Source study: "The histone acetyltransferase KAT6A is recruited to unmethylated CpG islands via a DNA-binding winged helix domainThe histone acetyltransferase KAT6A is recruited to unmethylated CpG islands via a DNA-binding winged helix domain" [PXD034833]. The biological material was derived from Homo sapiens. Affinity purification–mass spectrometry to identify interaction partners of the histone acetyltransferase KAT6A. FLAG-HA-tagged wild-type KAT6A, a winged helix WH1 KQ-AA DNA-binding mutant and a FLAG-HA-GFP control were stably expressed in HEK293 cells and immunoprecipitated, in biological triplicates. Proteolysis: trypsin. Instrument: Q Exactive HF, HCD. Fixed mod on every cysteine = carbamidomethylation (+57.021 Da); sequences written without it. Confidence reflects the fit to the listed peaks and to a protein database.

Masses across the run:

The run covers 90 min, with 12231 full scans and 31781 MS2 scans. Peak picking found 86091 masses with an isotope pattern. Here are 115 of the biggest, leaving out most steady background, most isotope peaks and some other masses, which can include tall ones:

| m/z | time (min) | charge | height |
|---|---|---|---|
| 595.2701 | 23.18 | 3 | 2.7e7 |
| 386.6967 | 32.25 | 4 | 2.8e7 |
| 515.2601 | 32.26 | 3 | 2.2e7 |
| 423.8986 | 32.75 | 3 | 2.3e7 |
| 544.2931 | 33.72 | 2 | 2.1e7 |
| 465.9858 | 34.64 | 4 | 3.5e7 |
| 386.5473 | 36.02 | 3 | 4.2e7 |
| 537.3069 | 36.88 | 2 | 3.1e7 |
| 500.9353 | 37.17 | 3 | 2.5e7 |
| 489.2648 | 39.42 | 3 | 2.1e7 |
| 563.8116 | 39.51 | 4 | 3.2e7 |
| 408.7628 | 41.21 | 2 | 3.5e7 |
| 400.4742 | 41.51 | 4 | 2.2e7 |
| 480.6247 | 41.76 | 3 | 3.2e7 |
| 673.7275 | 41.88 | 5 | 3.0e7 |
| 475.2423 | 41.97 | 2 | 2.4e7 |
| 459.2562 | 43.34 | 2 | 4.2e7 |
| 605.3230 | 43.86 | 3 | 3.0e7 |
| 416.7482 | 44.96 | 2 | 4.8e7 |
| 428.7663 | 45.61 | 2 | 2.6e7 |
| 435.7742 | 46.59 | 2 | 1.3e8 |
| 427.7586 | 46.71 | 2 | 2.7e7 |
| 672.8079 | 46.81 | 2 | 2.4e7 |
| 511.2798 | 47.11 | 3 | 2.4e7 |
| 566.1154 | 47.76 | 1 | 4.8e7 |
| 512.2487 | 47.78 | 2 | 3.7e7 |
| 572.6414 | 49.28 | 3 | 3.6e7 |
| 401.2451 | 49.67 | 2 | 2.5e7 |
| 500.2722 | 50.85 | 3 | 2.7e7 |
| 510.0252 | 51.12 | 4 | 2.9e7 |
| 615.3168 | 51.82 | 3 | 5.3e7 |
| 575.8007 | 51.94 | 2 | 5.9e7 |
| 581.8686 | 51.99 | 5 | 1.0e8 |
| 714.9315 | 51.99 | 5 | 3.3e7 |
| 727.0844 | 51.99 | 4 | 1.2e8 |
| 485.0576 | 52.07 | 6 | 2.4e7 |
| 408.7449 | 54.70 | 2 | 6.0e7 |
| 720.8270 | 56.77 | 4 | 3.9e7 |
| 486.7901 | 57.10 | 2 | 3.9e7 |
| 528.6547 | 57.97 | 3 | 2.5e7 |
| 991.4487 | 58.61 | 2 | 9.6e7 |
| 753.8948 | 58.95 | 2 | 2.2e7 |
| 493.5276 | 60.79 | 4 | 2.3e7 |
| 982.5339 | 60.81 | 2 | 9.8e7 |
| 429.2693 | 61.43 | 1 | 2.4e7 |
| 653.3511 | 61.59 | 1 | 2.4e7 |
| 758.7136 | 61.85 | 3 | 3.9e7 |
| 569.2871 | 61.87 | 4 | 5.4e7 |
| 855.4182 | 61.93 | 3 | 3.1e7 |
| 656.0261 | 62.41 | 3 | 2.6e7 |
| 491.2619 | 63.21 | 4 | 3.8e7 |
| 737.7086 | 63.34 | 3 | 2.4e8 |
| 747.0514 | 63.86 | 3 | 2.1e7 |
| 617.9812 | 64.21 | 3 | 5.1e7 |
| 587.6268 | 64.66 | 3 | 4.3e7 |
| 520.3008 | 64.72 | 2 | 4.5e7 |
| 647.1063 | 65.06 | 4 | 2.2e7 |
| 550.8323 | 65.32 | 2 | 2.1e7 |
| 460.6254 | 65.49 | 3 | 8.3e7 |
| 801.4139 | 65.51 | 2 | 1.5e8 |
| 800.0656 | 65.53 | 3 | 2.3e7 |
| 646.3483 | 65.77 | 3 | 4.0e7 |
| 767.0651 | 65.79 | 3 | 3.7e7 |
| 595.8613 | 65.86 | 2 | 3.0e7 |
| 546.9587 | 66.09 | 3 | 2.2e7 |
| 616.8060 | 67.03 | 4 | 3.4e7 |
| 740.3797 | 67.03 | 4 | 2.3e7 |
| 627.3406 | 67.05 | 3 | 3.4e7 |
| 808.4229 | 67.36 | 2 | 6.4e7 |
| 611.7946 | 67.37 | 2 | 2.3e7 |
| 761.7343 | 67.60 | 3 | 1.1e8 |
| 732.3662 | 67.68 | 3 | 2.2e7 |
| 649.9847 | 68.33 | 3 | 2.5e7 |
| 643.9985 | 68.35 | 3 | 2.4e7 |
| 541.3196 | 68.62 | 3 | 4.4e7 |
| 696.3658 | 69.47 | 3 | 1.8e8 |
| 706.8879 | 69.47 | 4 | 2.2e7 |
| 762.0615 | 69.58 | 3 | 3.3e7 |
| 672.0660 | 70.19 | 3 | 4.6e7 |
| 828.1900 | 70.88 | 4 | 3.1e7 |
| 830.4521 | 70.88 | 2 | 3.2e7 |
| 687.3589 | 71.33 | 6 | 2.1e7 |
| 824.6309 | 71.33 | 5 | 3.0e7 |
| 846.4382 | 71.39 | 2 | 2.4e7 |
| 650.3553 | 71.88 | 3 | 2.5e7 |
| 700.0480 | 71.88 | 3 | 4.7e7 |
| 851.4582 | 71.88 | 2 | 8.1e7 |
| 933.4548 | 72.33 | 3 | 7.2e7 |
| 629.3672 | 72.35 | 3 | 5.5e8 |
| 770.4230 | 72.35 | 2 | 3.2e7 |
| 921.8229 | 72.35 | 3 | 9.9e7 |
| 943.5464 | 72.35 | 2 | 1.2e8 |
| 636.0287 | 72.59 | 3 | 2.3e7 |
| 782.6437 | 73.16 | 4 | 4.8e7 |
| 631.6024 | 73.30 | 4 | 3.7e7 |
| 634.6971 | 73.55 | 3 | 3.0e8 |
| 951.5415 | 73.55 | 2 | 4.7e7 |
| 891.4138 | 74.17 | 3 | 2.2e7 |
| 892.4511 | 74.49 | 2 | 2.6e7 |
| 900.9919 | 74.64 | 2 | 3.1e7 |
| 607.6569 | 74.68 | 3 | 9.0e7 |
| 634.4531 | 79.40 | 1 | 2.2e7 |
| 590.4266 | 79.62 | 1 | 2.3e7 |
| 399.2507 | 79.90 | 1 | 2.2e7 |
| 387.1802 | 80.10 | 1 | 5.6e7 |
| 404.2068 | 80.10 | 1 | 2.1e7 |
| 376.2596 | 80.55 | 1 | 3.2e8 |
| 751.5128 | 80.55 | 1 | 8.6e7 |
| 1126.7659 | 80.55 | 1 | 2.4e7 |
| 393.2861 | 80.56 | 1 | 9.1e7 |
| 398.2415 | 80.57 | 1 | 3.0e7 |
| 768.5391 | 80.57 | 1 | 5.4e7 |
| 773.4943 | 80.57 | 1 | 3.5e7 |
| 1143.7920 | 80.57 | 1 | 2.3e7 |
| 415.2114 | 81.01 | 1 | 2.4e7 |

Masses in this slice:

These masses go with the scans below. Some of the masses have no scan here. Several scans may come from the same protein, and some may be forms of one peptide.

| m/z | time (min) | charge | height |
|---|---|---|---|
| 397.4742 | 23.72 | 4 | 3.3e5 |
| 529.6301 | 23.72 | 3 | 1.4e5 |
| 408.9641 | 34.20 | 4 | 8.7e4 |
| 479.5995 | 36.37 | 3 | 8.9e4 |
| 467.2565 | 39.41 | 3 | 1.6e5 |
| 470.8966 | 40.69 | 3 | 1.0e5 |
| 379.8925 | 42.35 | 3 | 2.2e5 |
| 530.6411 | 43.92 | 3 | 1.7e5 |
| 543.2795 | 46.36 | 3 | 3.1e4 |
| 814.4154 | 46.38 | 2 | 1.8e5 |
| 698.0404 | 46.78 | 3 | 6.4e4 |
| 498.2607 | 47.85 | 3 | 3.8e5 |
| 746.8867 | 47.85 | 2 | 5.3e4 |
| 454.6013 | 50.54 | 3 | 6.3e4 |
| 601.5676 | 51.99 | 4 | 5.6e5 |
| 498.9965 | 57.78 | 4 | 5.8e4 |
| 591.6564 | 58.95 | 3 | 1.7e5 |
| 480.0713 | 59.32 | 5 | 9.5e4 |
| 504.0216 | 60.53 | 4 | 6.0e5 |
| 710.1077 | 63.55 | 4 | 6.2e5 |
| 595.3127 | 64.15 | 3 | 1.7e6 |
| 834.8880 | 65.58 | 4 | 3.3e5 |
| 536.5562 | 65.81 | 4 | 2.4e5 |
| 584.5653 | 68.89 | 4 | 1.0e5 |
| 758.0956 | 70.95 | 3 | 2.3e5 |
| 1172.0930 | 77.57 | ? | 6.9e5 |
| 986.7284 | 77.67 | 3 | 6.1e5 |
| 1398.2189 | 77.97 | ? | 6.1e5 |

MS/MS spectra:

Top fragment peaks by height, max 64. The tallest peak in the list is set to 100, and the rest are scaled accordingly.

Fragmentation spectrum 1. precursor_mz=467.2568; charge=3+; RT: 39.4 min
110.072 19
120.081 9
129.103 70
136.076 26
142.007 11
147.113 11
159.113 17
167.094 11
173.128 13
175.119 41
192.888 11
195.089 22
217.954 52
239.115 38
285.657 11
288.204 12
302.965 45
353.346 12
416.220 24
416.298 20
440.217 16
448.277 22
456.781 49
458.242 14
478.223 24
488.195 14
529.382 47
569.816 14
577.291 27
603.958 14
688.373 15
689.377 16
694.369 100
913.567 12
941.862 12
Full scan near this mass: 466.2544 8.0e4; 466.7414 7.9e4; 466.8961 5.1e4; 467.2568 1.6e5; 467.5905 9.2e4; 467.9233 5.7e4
Annotated peaks: 175.119 = y_1 | 288.204 = y_2 | 416.298 = y_3 | 448.277 = y_8-NH3^2 | 456.781 = y_8^2 | 488.195 = b_4 | 529.382 = y_4 | 569.816 = y_10-H2O^2
Top candidate: DKEDPNTALKLR (0.90)
From: G-protein coupled receptor-associated sorting protein 2 (GPRASP2, Q96D09)

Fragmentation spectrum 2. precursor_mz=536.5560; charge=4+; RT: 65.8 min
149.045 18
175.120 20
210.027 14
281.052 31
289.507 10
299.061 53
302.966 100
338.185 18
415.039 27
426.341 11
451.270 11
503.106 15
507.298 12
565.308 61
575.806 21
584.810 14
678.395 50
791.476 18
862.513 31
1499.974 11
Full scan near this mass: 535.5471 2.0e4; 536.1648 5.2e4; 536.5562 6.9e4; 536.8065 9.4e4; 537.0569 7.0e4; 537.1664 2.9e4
Annotated peaks: 175.120 = y_1 | 338.185 = y_2 | 451.270 = y_3 | 507.298 = b_4 | 565.308 = y_4 | 575.806 = b_10-H2O^2 | 584.810 = b_10^2 | 678.395 = y_5 | 791.476 = y_6 | 862.513 = y_7
Top candidate: LHNK(me)PTFSQTIALLNIYR (0.99)
From: Splicing factor U2AF 35 kDa subunit (U2AF1, Q01081)

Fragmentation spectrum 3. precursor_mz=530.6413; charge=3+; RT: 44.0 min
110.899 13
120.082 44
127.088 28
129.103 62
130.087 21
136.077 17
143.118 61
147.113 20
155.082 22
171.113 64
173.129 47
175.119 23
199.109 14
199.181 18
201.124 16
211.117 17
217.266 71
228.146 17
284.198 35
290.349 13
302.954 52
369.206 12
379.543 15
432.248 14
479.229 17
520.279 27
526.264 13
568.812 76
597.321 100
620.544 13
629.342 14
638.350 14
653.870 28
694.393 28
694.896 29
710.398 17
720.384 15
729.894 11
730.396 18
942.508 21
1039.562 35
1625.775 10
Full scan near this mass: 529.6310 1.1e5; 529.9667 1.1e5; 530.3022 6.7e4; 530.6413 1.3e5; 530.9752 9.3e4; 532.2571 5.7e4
Annotated peaks: 127.088 = internal GP-CO | 143.118 = a_2 | 155.082 = internal GP | 171.113 = b_2 | 175.119 = y_1 | 284.198 = b_3 | 520.279 = y_11^2 | 568.812 = y_12^2 | 597.321 = y_13^2 | 629.342 = y_6 | 653.870 = y_14^2 | 710.398 = y_15^2 | 942.508 = y_10 | 1039.562 = y_11
Top candidate: AVLLGPPGAGKGTQAPR (0.99)
From: Adenylate kinase 2, mitochondrial (AK2, P54819)

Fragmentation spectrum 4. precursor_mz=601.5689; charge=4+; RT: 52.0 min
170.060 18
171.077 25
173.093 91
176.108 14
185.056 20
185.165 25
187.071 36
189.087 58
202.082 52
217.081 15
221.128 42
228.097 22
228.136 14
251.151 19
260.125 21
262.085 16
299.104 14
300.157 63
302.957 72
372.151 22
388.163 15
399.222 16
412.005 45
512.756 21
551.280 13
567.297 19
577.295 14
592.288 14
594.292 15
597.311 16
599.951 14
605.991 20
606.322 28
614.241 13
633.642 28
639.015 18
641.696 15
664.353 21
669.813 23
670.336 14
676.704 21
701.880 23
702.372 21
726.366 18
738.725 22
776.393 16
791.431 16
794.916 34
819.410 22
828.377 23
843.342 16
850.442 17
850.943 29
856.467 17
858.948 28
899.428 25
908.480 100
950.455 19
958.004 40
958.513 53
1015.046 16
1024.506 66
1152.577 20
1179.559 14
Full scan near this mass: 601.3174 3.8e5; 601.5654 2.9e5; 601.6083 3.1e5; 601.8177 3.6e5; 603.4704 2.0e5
Annotated peaks: 171.077 = b_2-H2O | 189.087 = b_2 | 217.081 = y_2-H2O | 228.097 = b_3-H2O | 300.157 = internal GEL | 372.151 = y_3 | 399.222 = internal GELV | 512.756 = y_9^2 | 605.991 = y_15^3 | 606.322 = y_15^3 iso1 | 639.015 = y_16^3 | 676.704 = y_17^3 | 701.880 = y_12^2 | 738.725 = y_19^3 | 794.916 = y_13^2 | 828.377 = y_7 | 850.442 = y_14-NH3^2 | 850.943 = y_14-NH3^2 iso1 | 858.948 = y_14^2 | 908.480 = y_15^2 | 958.004 = y_16^2 | 958.513 = y_16^2 iso1 | 1024.506 = y_9
Top candidate: STGELVVQWHLKPVEQKAHES at M+1 (0.99)
From: Large ribosomal subunit protein uL30m (MRPL30, Q8TCC3)

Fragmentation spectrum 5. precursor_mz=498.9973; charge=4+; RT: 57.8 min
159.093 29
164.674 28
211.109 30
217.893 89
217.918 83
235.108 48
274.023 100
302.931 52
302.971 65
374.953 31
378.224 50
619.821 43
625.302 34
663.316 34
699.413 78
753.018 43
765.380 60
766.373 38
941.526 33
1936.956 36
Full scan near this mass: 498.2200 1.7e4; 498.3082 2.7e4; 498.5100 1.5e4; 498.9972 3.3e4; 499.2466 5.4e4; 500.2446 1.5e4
Annotated peaks: 619.821 = y_10^2 | 699.413 = y_6 | 765.380 = y_13^2 | 941.526 = y_8
Top candidate: LSDFGFSCHLEPGEKLR at M+1 (0.90)
From: Phosphorylase b kinase gamma catalytic chain, liver/testis isoform (PHKG2, P15735)

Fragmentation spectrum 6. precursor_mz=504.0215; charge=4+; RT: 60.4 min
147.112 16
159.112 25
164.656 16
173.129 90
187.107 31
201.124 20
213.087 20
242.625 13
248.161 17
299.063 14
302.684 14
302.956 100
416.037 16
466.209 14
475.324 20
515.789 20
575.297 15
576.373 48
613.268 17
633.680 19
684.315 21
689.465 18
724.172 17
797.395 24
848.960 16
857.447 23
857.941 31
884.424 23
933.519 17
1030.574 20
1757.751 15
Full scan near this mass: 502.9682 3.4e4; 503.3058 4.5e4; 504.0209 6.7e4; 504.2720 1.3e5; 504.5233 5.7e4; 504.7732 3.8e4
Annotated peaks: 147.112 = y_1 | 159.112 = y_4^3 | 187.107 = b_2 | 248.161 = y_2 | 475.324 = y_4 | 515.789 = y_9^2 | 576.373 = y_5 | 689.465 = y_6 | 857.447 = y_15^2 | 933.519 = y_8 | 1030.574 = y_9
Top candidate: VSLDVNHFAPDELTVKTK (0.99)
From: Heat shock protein beta-1 (HSPB1, P04792)

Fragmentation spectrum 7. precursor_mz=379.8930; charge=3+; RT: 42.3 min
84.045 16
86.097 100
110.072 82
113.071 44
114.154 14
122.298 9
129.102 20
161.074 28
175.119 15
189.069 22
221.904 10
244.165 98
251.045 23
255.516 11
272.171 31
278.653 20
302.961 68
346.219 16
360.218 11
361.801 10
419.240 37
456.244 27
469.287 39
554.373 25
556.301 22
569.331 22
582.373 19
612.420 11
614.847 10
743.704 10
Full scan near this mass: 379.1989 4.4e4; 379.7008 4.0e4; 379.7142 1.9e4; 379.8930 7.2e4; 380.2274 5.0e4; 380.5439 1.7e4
Annotated peaks: 86.097 = L/I immonium | 110.072 = H immonium | 175.119 = y_1 | 272.171 = y_2 | 278.653 = y_4^2 | 556.301 = y_4 | 582.373 = b_6
Top candidate: ALRAVAFHPR (0.75) or ALRAVAHFPR (0.10)
From: Ribosome biogenesis protein BOP1 (BOP1, Q14137), if the peptide is right

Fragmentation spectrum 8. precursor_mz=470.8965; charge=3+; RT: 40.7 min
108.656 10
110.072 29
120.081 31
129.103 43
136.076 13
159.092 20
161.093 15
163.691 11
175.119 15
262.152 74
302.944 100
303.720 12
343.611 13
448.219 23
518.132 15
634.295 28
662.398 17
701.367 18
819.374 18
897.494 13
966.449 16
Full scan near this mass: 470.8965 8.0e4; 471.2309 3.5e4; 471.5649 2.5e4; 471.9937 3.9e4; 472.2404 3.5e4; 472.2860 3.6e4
Annotated peaks: 120.081 = F immonium | 159.092 = W immonium | 161.093 = a_2 | 175.119 = y_1 | 262.152 = y_2 | 448.219 = y_4 | 634.295 = y_5 | 819.374 = y_7 | 966.449 = y_8
Top candidate: TSQKFGQWADSR (0.99)
From: Homer protein homolog 2 (HOMER2, Q9NSB8) (or a close relative)

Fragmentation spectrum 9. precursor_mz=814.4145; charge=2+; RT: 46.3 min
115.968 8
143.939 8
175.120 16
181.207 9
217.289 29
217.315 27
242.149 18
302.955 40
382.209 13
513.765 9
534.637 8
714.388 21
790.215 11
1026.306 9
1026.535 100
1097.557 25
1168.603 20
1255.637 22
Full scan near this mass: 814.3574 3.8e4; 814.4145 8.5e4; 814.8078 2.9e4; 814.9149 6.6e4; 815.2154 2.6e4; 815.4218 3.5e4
Annotated peaks: 175.120 = y_1 | 242.149 = b_3 | 513.765 = y_9^2 | 714.388 = y_6 | 1026.535 = y_9 | 1097.557 = y_10 | 1168.603 = y_11 | 1255.637 = y_12
Top candidate: LGAMSAAPSQPNSQIR (0.90)
From: Death-inducer obliterator 1 (DIDO1, Q9BTC0)

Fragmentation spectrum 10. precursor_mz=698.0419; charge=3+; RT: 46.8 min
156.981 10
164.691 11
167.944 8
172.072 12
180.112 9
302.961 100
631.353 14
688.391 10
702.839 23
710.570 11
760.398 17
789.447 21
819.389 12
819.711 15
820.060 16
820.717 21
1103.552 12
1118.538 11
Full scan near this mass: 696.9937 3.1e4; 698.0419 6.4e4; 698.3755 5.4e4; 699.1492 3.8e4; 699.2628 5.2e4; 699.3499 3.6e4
Annotated peaks: no ion series assigned
Top candidate: none found

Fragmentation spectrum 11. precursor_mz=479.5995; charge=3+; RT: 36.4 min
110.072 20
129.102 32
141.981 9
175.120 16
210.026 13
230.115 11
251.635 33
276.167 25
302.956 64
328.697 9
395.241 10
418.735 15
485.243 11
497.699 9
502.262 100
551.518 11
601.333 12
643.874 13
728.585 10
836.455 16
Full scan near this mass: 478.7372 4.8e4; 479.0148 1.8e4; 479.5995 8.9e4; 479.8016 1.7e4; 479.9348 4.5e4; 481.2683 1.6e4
Annotated peaks: 110.072 = H immonium | 175.120 = y_1 | 230.115 = internal TQ | 251.635 = y_4^2 | 276.167 = y_2 | 418.735 = b_7^2 | 485.243 = y_4-NH3 | 502.262 = y_4 | 601.333 = y_5 | 836.455 = b_7
Top candidate: LKHDITQVPETR (0.90)
From: Zinc finger protein 655 (ZNF655, Q8N720)

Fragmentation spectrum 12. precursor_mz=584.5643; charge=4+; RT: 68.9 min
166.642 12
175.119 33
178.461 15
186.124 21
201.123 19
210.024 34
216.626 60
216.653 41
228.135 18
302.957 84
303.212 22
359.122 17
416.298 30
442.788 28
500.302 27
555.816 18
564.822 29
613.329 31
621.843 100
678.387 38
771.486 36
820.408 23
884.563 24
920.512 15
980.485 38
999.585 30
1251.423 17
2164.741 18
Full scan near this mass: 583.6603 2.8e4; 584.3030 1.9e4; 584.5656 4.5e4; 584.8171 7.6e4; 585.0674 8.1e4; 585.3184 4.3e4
Annotated peaks: 175.119 = y_1 | 186.124 = b_2 | 228.135 = internal LN | 303.212 = y_2 | 359.122 = internal NED | 416.298 = y_3 | 442.788 = y_7^2 | 500.302 = y_8^2 | 555.816 = y_9-H2O^2 | 564.822 = y_9^2 | 613.329 = y_10-NH3^2 | 621.843 = y_10^2 | 678.387 = y_11^2 | 771.486 = y_6 | 884.563 = y_7 | 980.485 = b_9 | 999.585 = y_8
Top candidate: GKFLQGDSFLNEDLNQLIKR (0.99)
From: Nucleolar complex protein 3 homolog (NOC3L, Q8WTT2)

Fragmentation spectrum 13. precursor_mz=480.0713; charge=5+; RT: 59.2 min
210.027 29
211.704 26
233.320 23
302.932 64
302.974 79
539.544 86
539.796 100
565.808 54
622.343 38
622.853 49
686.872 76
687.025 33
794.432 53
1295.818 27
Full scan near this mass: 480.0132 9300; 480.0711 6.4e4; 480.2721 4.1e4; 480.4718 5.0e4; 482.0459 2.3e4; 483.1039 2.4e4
Annotated peaks: 565.808 = y_9^2 | 622.343 = y_10^2 | 686.872 = y_11^2 | 794.432 = y_13^2
Top candidate: LKPEELVSKELSTWKERPAR (0.60)
From: Death-inducer obliterator 1 (DIDO1, Q9BTC0), if the peptide is right

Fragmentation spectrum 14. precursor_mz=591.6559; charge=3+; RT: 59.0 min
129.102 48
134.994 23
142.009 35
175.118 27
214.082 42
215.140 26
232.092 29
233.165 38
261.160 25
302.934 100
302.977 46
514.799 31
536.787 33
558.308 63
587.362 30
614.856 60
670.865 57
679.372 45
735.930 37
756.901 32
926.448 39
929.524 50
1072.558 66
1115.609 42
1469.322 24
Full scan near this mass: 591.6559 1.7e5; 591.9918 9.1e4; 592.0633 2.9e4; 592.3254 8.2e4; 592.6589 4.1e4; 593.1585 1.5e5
Annotated peaks: 175.118 = y_1 | 214.082 = b_3-H2O | 232.092 = b_3 | 514.799 = y_9^2 | 558.308 = y_10^2 | 587.362 = y_5 | 614.856 = y_11^2 | 670.865 = y_12-NH3^2 | 679.372 = y_12^2 | 735.930 = y_13^2 | 929.524 = y_8 | 1115.609 = y_10
Top candidate: SGSALELSVENVKNGIR (0.99)
From: Protein phosphatase 1B (PPM1B, O75688)

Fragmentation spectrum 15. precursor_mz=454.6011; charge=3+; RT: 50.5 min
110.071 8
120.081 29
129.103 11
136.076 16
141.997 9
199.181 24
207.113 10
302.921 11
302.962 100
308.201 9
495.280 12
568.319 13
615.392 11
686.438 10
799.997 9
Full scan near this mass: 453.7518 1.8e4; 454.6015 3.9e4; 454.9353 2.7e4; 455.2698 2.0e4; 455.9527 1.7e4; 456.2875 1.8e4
Annotated peaks: 120.081 = F immonium | 199.181 = a_2 | 308.201 = y_5^2 | 568.319 = y_10^2 | 615.392 = y_5 | 686.438 = y_6
Top candidate: LLFSNTAAQKLR (0.90)
From: Paired amphipathic helix protein Sin3a (SIN3A, Q96ST3)

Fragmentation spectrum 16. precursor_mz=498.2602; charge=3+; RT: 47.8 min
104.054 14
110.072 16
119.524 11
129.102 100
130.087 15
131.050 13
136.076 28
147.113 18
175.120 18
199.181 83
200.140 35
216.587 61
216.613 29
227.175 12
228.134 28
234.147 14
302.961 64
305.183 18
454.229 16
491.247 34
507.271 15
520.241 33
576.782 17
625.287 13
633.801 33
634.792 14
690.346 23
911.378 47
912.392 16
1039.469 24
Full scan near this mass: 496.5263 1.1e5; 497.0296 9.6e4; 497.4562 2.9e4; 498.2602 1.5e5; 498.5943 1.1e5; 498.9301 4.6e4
Annotated peaks: 104.054 = M immonium | 129.102 = y_1-H2O | 130.087 = y_1-NH3 | 147.113 = y_1 | 199.181 = a_2 | 200.140 = internal LN-CO | 227.175 = b_2 | 228.134 = internal LN | 234.147 = y_2 | 305.183 = y_3 | 491.247 = y_5 | 520.241 = y_10^2 | 576.782 = y_11^2 | 625.287 = y_12-NH3^2 | 633.801 = y_12^2 | 690.346 = y_13^2 | 911.378 = y_9 | 1039.469 = y_10
Top candidate: LLNLKDSSMADASK (0.99)
From: Paired amphipathic helix protein Sin3a (SIN3A, Q96ST3)

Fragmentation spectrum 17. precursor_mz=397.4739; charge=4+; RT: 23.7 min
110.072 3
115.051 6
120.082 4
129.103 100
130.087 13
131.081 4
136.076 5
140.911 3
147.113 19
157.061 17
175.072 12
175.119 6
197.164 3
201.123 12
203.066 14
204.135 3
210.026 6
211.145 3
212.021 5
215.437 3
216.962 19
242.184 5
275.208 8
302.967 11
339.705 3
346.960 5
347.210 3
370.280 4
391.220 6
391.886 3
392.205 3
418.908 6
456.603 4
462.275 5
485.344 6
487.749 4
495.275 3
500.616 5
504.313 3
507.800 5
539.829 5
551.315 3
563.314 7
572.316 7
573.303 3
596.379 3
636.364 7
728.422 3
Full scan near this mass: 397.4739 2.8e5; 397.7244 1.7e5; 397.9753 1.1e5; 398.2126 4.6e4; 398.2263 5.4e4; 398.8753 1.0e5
Annotated peaks: 129.103 = y_1-H2O | 130.087 = y_1-NH3 | 147.113 = y_1 | 175.072 = a_2 | 203.066 = b_2 | 275.208 = y_2 | 346.960 = y_12^4 | 347.210 = y_12^4 iso1 | 370.280 = y_3-H2O | 462.275 = y_12^3 | 485.344 = y_4 | 487.749 = b_9^2 | 500.616 = y_13^3 | 507.800 = y_9^2 | 563.314 = y_10-H2O^2 | 572.316 = y_10^2 | 596.379 = y_5-NH3 | 636.364 = y_11^2 | 728.422 = y_6
Top candidate: SDLKESAKDQPLKK (0.99)
From: A-kinase anchor protein 11 (AKAP11, Q9UKA4)

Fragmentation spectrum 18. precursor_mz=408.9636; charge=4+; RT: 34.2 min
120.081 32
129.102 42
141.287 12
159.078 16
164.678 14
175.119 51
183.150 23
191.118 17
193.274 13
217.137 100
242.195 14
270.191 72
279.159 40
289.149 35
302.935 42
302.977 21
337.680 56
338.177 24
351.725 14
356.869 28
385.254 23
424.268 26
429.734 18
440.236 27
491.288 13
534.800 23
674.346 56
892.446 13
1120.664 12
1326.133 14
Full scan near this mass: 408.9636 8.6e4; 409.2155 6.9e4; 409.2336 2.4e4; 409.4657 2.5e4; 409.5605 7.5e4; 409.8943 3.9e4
Annotated peaks: 120.081 = F immonium | 175.119 = y_1 | 242.195 = a_2 | 270.191 = b_2 | 289.149 = y_4^2 | 337.680 = y_5^2 | 424.268 = b_4 | 440.236 = y_3 | 674.346 = y_5 | 892.446 = y_7
Top candidate: RIPGSTEAFPHQHR (0.99)
From: Paired amphipathic helix protein Sin3a (SIN3A, Q96ST3)

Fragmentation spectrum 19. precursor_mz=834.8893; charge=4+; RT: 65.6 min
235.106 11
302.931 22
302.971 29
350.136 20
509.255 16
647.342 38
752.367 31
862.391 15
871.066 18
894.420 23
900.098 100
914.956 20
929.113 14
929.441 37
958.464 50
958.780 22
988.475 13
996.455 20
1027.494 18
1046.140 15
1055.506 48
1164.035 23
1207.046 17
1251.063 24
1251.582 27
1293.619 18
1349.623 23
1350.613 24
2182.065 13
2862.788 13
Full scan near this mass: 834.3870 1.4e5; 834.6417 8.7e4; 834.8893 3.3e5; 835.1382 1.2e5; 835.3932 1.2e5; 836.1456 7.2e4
Annotated peaks: 235.106 = internal SF | 350.136 = internal SFD | 647.342 = y_11^2 | 900.098 = y_25^3 | 914.956 = y_16^2 | 929.113 = y_26^3 | 929.441 = y_26^3 iso1 | 958.464 = y_17^2 | 996.455 = y_28^3 | 1055.506 = y_19^2 | 1207.046 = y_22^2 | 1349.623 = y_25^2
Top candidate: LSFDSSPTSSTDGHSSYGLDSGFCTISRLPR at M+2 (0.90)
From: Cdc42 effector protein 1 (CDC42EP1, Q00587)

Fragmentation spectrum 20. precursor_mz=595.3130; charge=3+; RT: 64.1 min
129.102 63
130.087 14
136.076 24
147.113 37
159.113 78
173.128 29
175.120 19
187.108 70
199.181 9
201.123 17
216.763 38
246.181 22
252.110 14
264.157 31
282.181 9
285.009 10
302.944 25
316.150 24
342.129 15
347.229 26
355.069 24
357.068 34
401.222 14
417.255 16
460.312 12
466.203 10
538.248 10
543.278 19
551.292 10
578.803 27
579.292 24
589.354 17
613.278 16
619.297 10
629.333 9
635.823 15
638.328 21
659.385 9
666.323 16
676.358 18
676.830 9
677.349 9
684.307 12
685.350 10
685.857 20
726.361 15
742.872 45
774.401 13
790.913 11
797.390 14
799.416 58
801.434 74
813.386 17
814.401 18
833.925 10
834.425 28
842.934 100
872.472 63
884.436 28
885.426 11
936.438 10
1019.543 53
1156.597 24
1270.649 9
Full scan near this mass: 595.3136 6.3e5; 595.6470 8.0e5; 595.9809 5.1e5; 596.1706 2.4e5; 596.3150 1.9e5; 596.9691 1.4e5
Against scan 6, the neutral mass is about 229.14 Da lighter. Recurring here: scan 6's b_2 and y_1. Shifted by that mass, divided by the ion's charge: scan 6's y_4 to 246.181 (y_2 here), y_5 to 347.229 (y_3 here), y_9 to 801.434 (y_7 here), y_9^2 to 401.222 (y_7^2 here), y_15^2 to 742.872 (y_13^2 here).
Annotated peaks: 129.102 = y_1-H2O | 130.087 = y_1-NH3 | 147.113 = y_1 | 159.113 = a_2 | 173.128 = internal SL-CO | 187.108 = b_2 | 201.123 = internal SL | 246.181 = y_2 | 252.110 = internal NH | 282.181 = b_3-H2O | 316.150 = internal SLD | 342.129 = internal PDE | 347.229 = y_3 | 401.222 = y_7^2 | 460.312 = y_4 | 466.203 = internal DVNH | 578.803 = y_10^2 | 589.354 = y_5 | 635.823 = y_11^2 | 676.358 = y_12-H2O^2 | 742.872 = y_13^2 | 799.416 = y_14^2 | 801.434 = y_7 | 833.925 = y_15-H2O^2 | 834.425 = y_15-NH3^2 | 842.934 = y_15^2 | 872.472 = y_8 | 1019.543 = y_9 | 1156.597 = y_10 | 1270.649 = y_11
Top candidate: VSLDVNHFAPDELTVK (0.99)
From: Heat shock protein beta-1 (HSPB1, P04792)

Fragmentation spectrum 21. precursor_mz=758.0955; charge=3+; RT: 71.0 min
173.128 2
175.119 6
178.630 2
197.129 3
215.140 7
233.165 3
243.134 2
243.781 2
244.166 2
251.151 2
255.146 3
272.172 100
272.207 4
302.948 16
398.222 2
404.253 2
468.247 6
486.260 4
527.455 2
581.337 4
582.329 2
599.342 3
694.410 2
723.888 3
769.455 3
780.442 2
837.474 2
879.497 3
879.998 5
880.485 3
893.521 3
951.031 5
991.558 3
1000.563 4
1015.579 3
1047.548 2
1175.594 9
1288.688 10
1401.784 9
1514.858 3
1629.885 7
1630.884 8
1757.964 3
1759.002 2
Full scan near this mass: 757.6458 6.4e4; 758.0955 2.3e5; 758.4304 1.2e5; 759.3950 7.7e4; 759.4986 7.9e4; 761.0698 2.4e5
Annotated peaks: 175.119 = y_1 | 215.140 = a_2 | 243.134 = b_2 | 255.146 = y_2-NH3 | 272.172 = y_2 | 404.253 = b_7-H2O^2 | 468.247 = b_4-H2O | 486.260 = b_4 | 581.337 = b_5-H2O | 599.342 = b_5 | 694.410 = b_6-H2O | 723.888 = y_12^2 | 780.442 = y_13^2 | 893.521 = y_15^2 | 951.031 = y_16^2 | 991.558 = b_17-H2O^2 | 1000.563 = b_17^2
Top candidate: EIKDILIQYDRTLLVADPR at M+1 (0.90)
From: Small ribosomal subunit protein uS9 (RPS16, P62249)

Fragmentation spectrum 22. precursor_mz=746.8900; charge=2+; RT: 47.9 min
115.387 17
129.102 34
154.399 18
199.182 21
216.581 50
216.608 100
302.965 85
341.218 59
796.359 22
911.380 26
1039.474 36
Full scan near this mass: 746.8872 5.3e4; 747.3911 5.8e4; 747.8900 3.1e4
Annotated peaks: 129.102 = y_1-H2O | 199.182 = a_2 | 341.218 = b_3 | 796.359 = y_8 | 911.380 = y_9 | 1039.474 = y_10
Top candidate: LLNLKDSSMADASK (0.90)
From: Paired amphipathic helix protein Sin3a (SIN3A, Q96ST3)

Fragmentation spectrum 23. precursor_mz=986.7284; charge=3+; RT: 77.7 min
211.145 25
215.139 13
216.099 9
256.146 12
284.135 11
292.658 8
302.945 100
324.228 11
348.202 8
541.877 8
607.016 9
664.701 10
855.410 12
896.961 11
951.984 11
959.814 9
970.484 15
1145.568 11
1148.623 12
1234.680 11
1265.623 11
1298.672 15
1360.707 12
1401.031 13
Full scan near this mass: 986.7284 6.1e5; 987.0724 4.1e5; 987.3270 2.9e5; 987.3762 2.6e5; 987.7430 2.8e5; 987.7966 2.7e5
Annotated peaks: no ion series assigned
Top candidate: no confident match

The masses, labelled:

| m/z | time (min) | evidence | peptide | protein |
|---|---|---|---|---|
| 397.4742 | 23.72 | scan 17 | SDLKESAKDQPLKK | AKAP11 |
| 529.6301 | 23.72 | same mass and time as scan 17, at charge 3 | SDLKESAKDQPLKK | AKAP11 |
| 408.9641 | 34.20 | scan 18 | RIPGSTEAFPHQHR | SIN3A |
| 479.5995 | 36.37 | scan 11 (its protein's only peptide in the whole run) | LKHDITQVPETR | ZNF655 (rests on one peptide) |
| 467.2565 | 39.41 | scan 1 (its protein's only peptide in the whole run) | DKEDPNTALKLR | GPRASP2 (rests on one peptide) |
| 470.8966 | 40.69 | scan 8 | TSQKFGQWADSR | HOMER2 (or a close relative) |
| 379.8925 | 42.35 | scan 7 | ALRAVAFHPR (uncertain) | BOP1, if the peptide is right |
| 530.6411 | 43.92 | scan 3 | AVLLGPPGAGKGTQAPR | AK2 |
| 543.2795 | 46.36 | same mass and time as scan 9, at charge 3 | LGAMSAAPSQPNSQIR | DIDO1 |
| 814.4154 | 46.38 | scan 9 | LGAMSAAPSQPNSQIR | DIDO1 |
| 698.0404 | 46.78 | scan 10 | unknown | - |
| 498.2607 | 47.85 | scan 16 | LLNLKDSSMADASK | SIN3A |
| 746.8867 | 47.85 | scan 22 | LLNLKDSSMADASK | SIN3A |
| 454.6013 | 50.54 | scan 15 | LLFSNTAAQKLR | SIN3A |
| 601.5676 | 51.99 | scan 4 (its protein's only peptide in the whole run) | STGELVVQWHLKPVEQKAHES at M+1 | MRPL30 (rests on one peptide) |
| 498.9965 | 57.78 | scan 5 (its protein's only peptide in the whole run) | LSDFGFSCHLEPGEKLR at M+1 | PHKG2 (rests on one peptide) |
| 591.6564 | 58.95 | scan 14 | SGSALELSVENVKNGIR | PPM1B |
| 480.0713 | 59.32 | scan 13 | LKPEELVSKELSTWKERPAR (uncertain) | DIDO1, if the peptide is right |
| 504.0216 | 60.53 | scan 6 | VSLDVNHFAPDELTVKTK | HSPB1 |
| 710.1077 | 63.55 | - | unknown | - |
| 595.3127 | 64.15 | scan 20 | VSLDVNHFAPDELTVK | HSPB1 |
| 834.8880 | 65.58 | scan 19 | LSFDSSPTSSTDGHSSYGLDSGFCTISRLPR at M+2 | CDC42EP1 |
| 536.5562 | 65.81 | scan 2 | LHNK(me)PTFSQTIALLNIYR | U2AF1 |
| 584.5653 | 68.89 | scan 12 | GKFLQGDSFLNEDLNQLIKR | NOC3L |
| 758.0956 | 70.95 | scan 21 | EIKDILIQYDRTLLVADPR at M+1 | RPS16 |
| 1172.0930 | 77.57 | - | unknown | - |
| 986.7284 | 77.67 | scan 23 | unknown | - |
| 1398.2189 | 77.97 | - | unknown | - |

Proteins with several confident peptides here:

- Scans 6 and 20: 2 peptides of Heat shock protein beta-1 (HSPB1, P04792). These scans cover residues 97-114 of its 205 residues.
- Scans 15, 16, 18 and 22: 3 peptides of Paired amphipathic helix protein Sin3a (SIN3A, Q96ST3). These scans cover residues 19-32, 444-457 and 866-877 of its 1273 residues.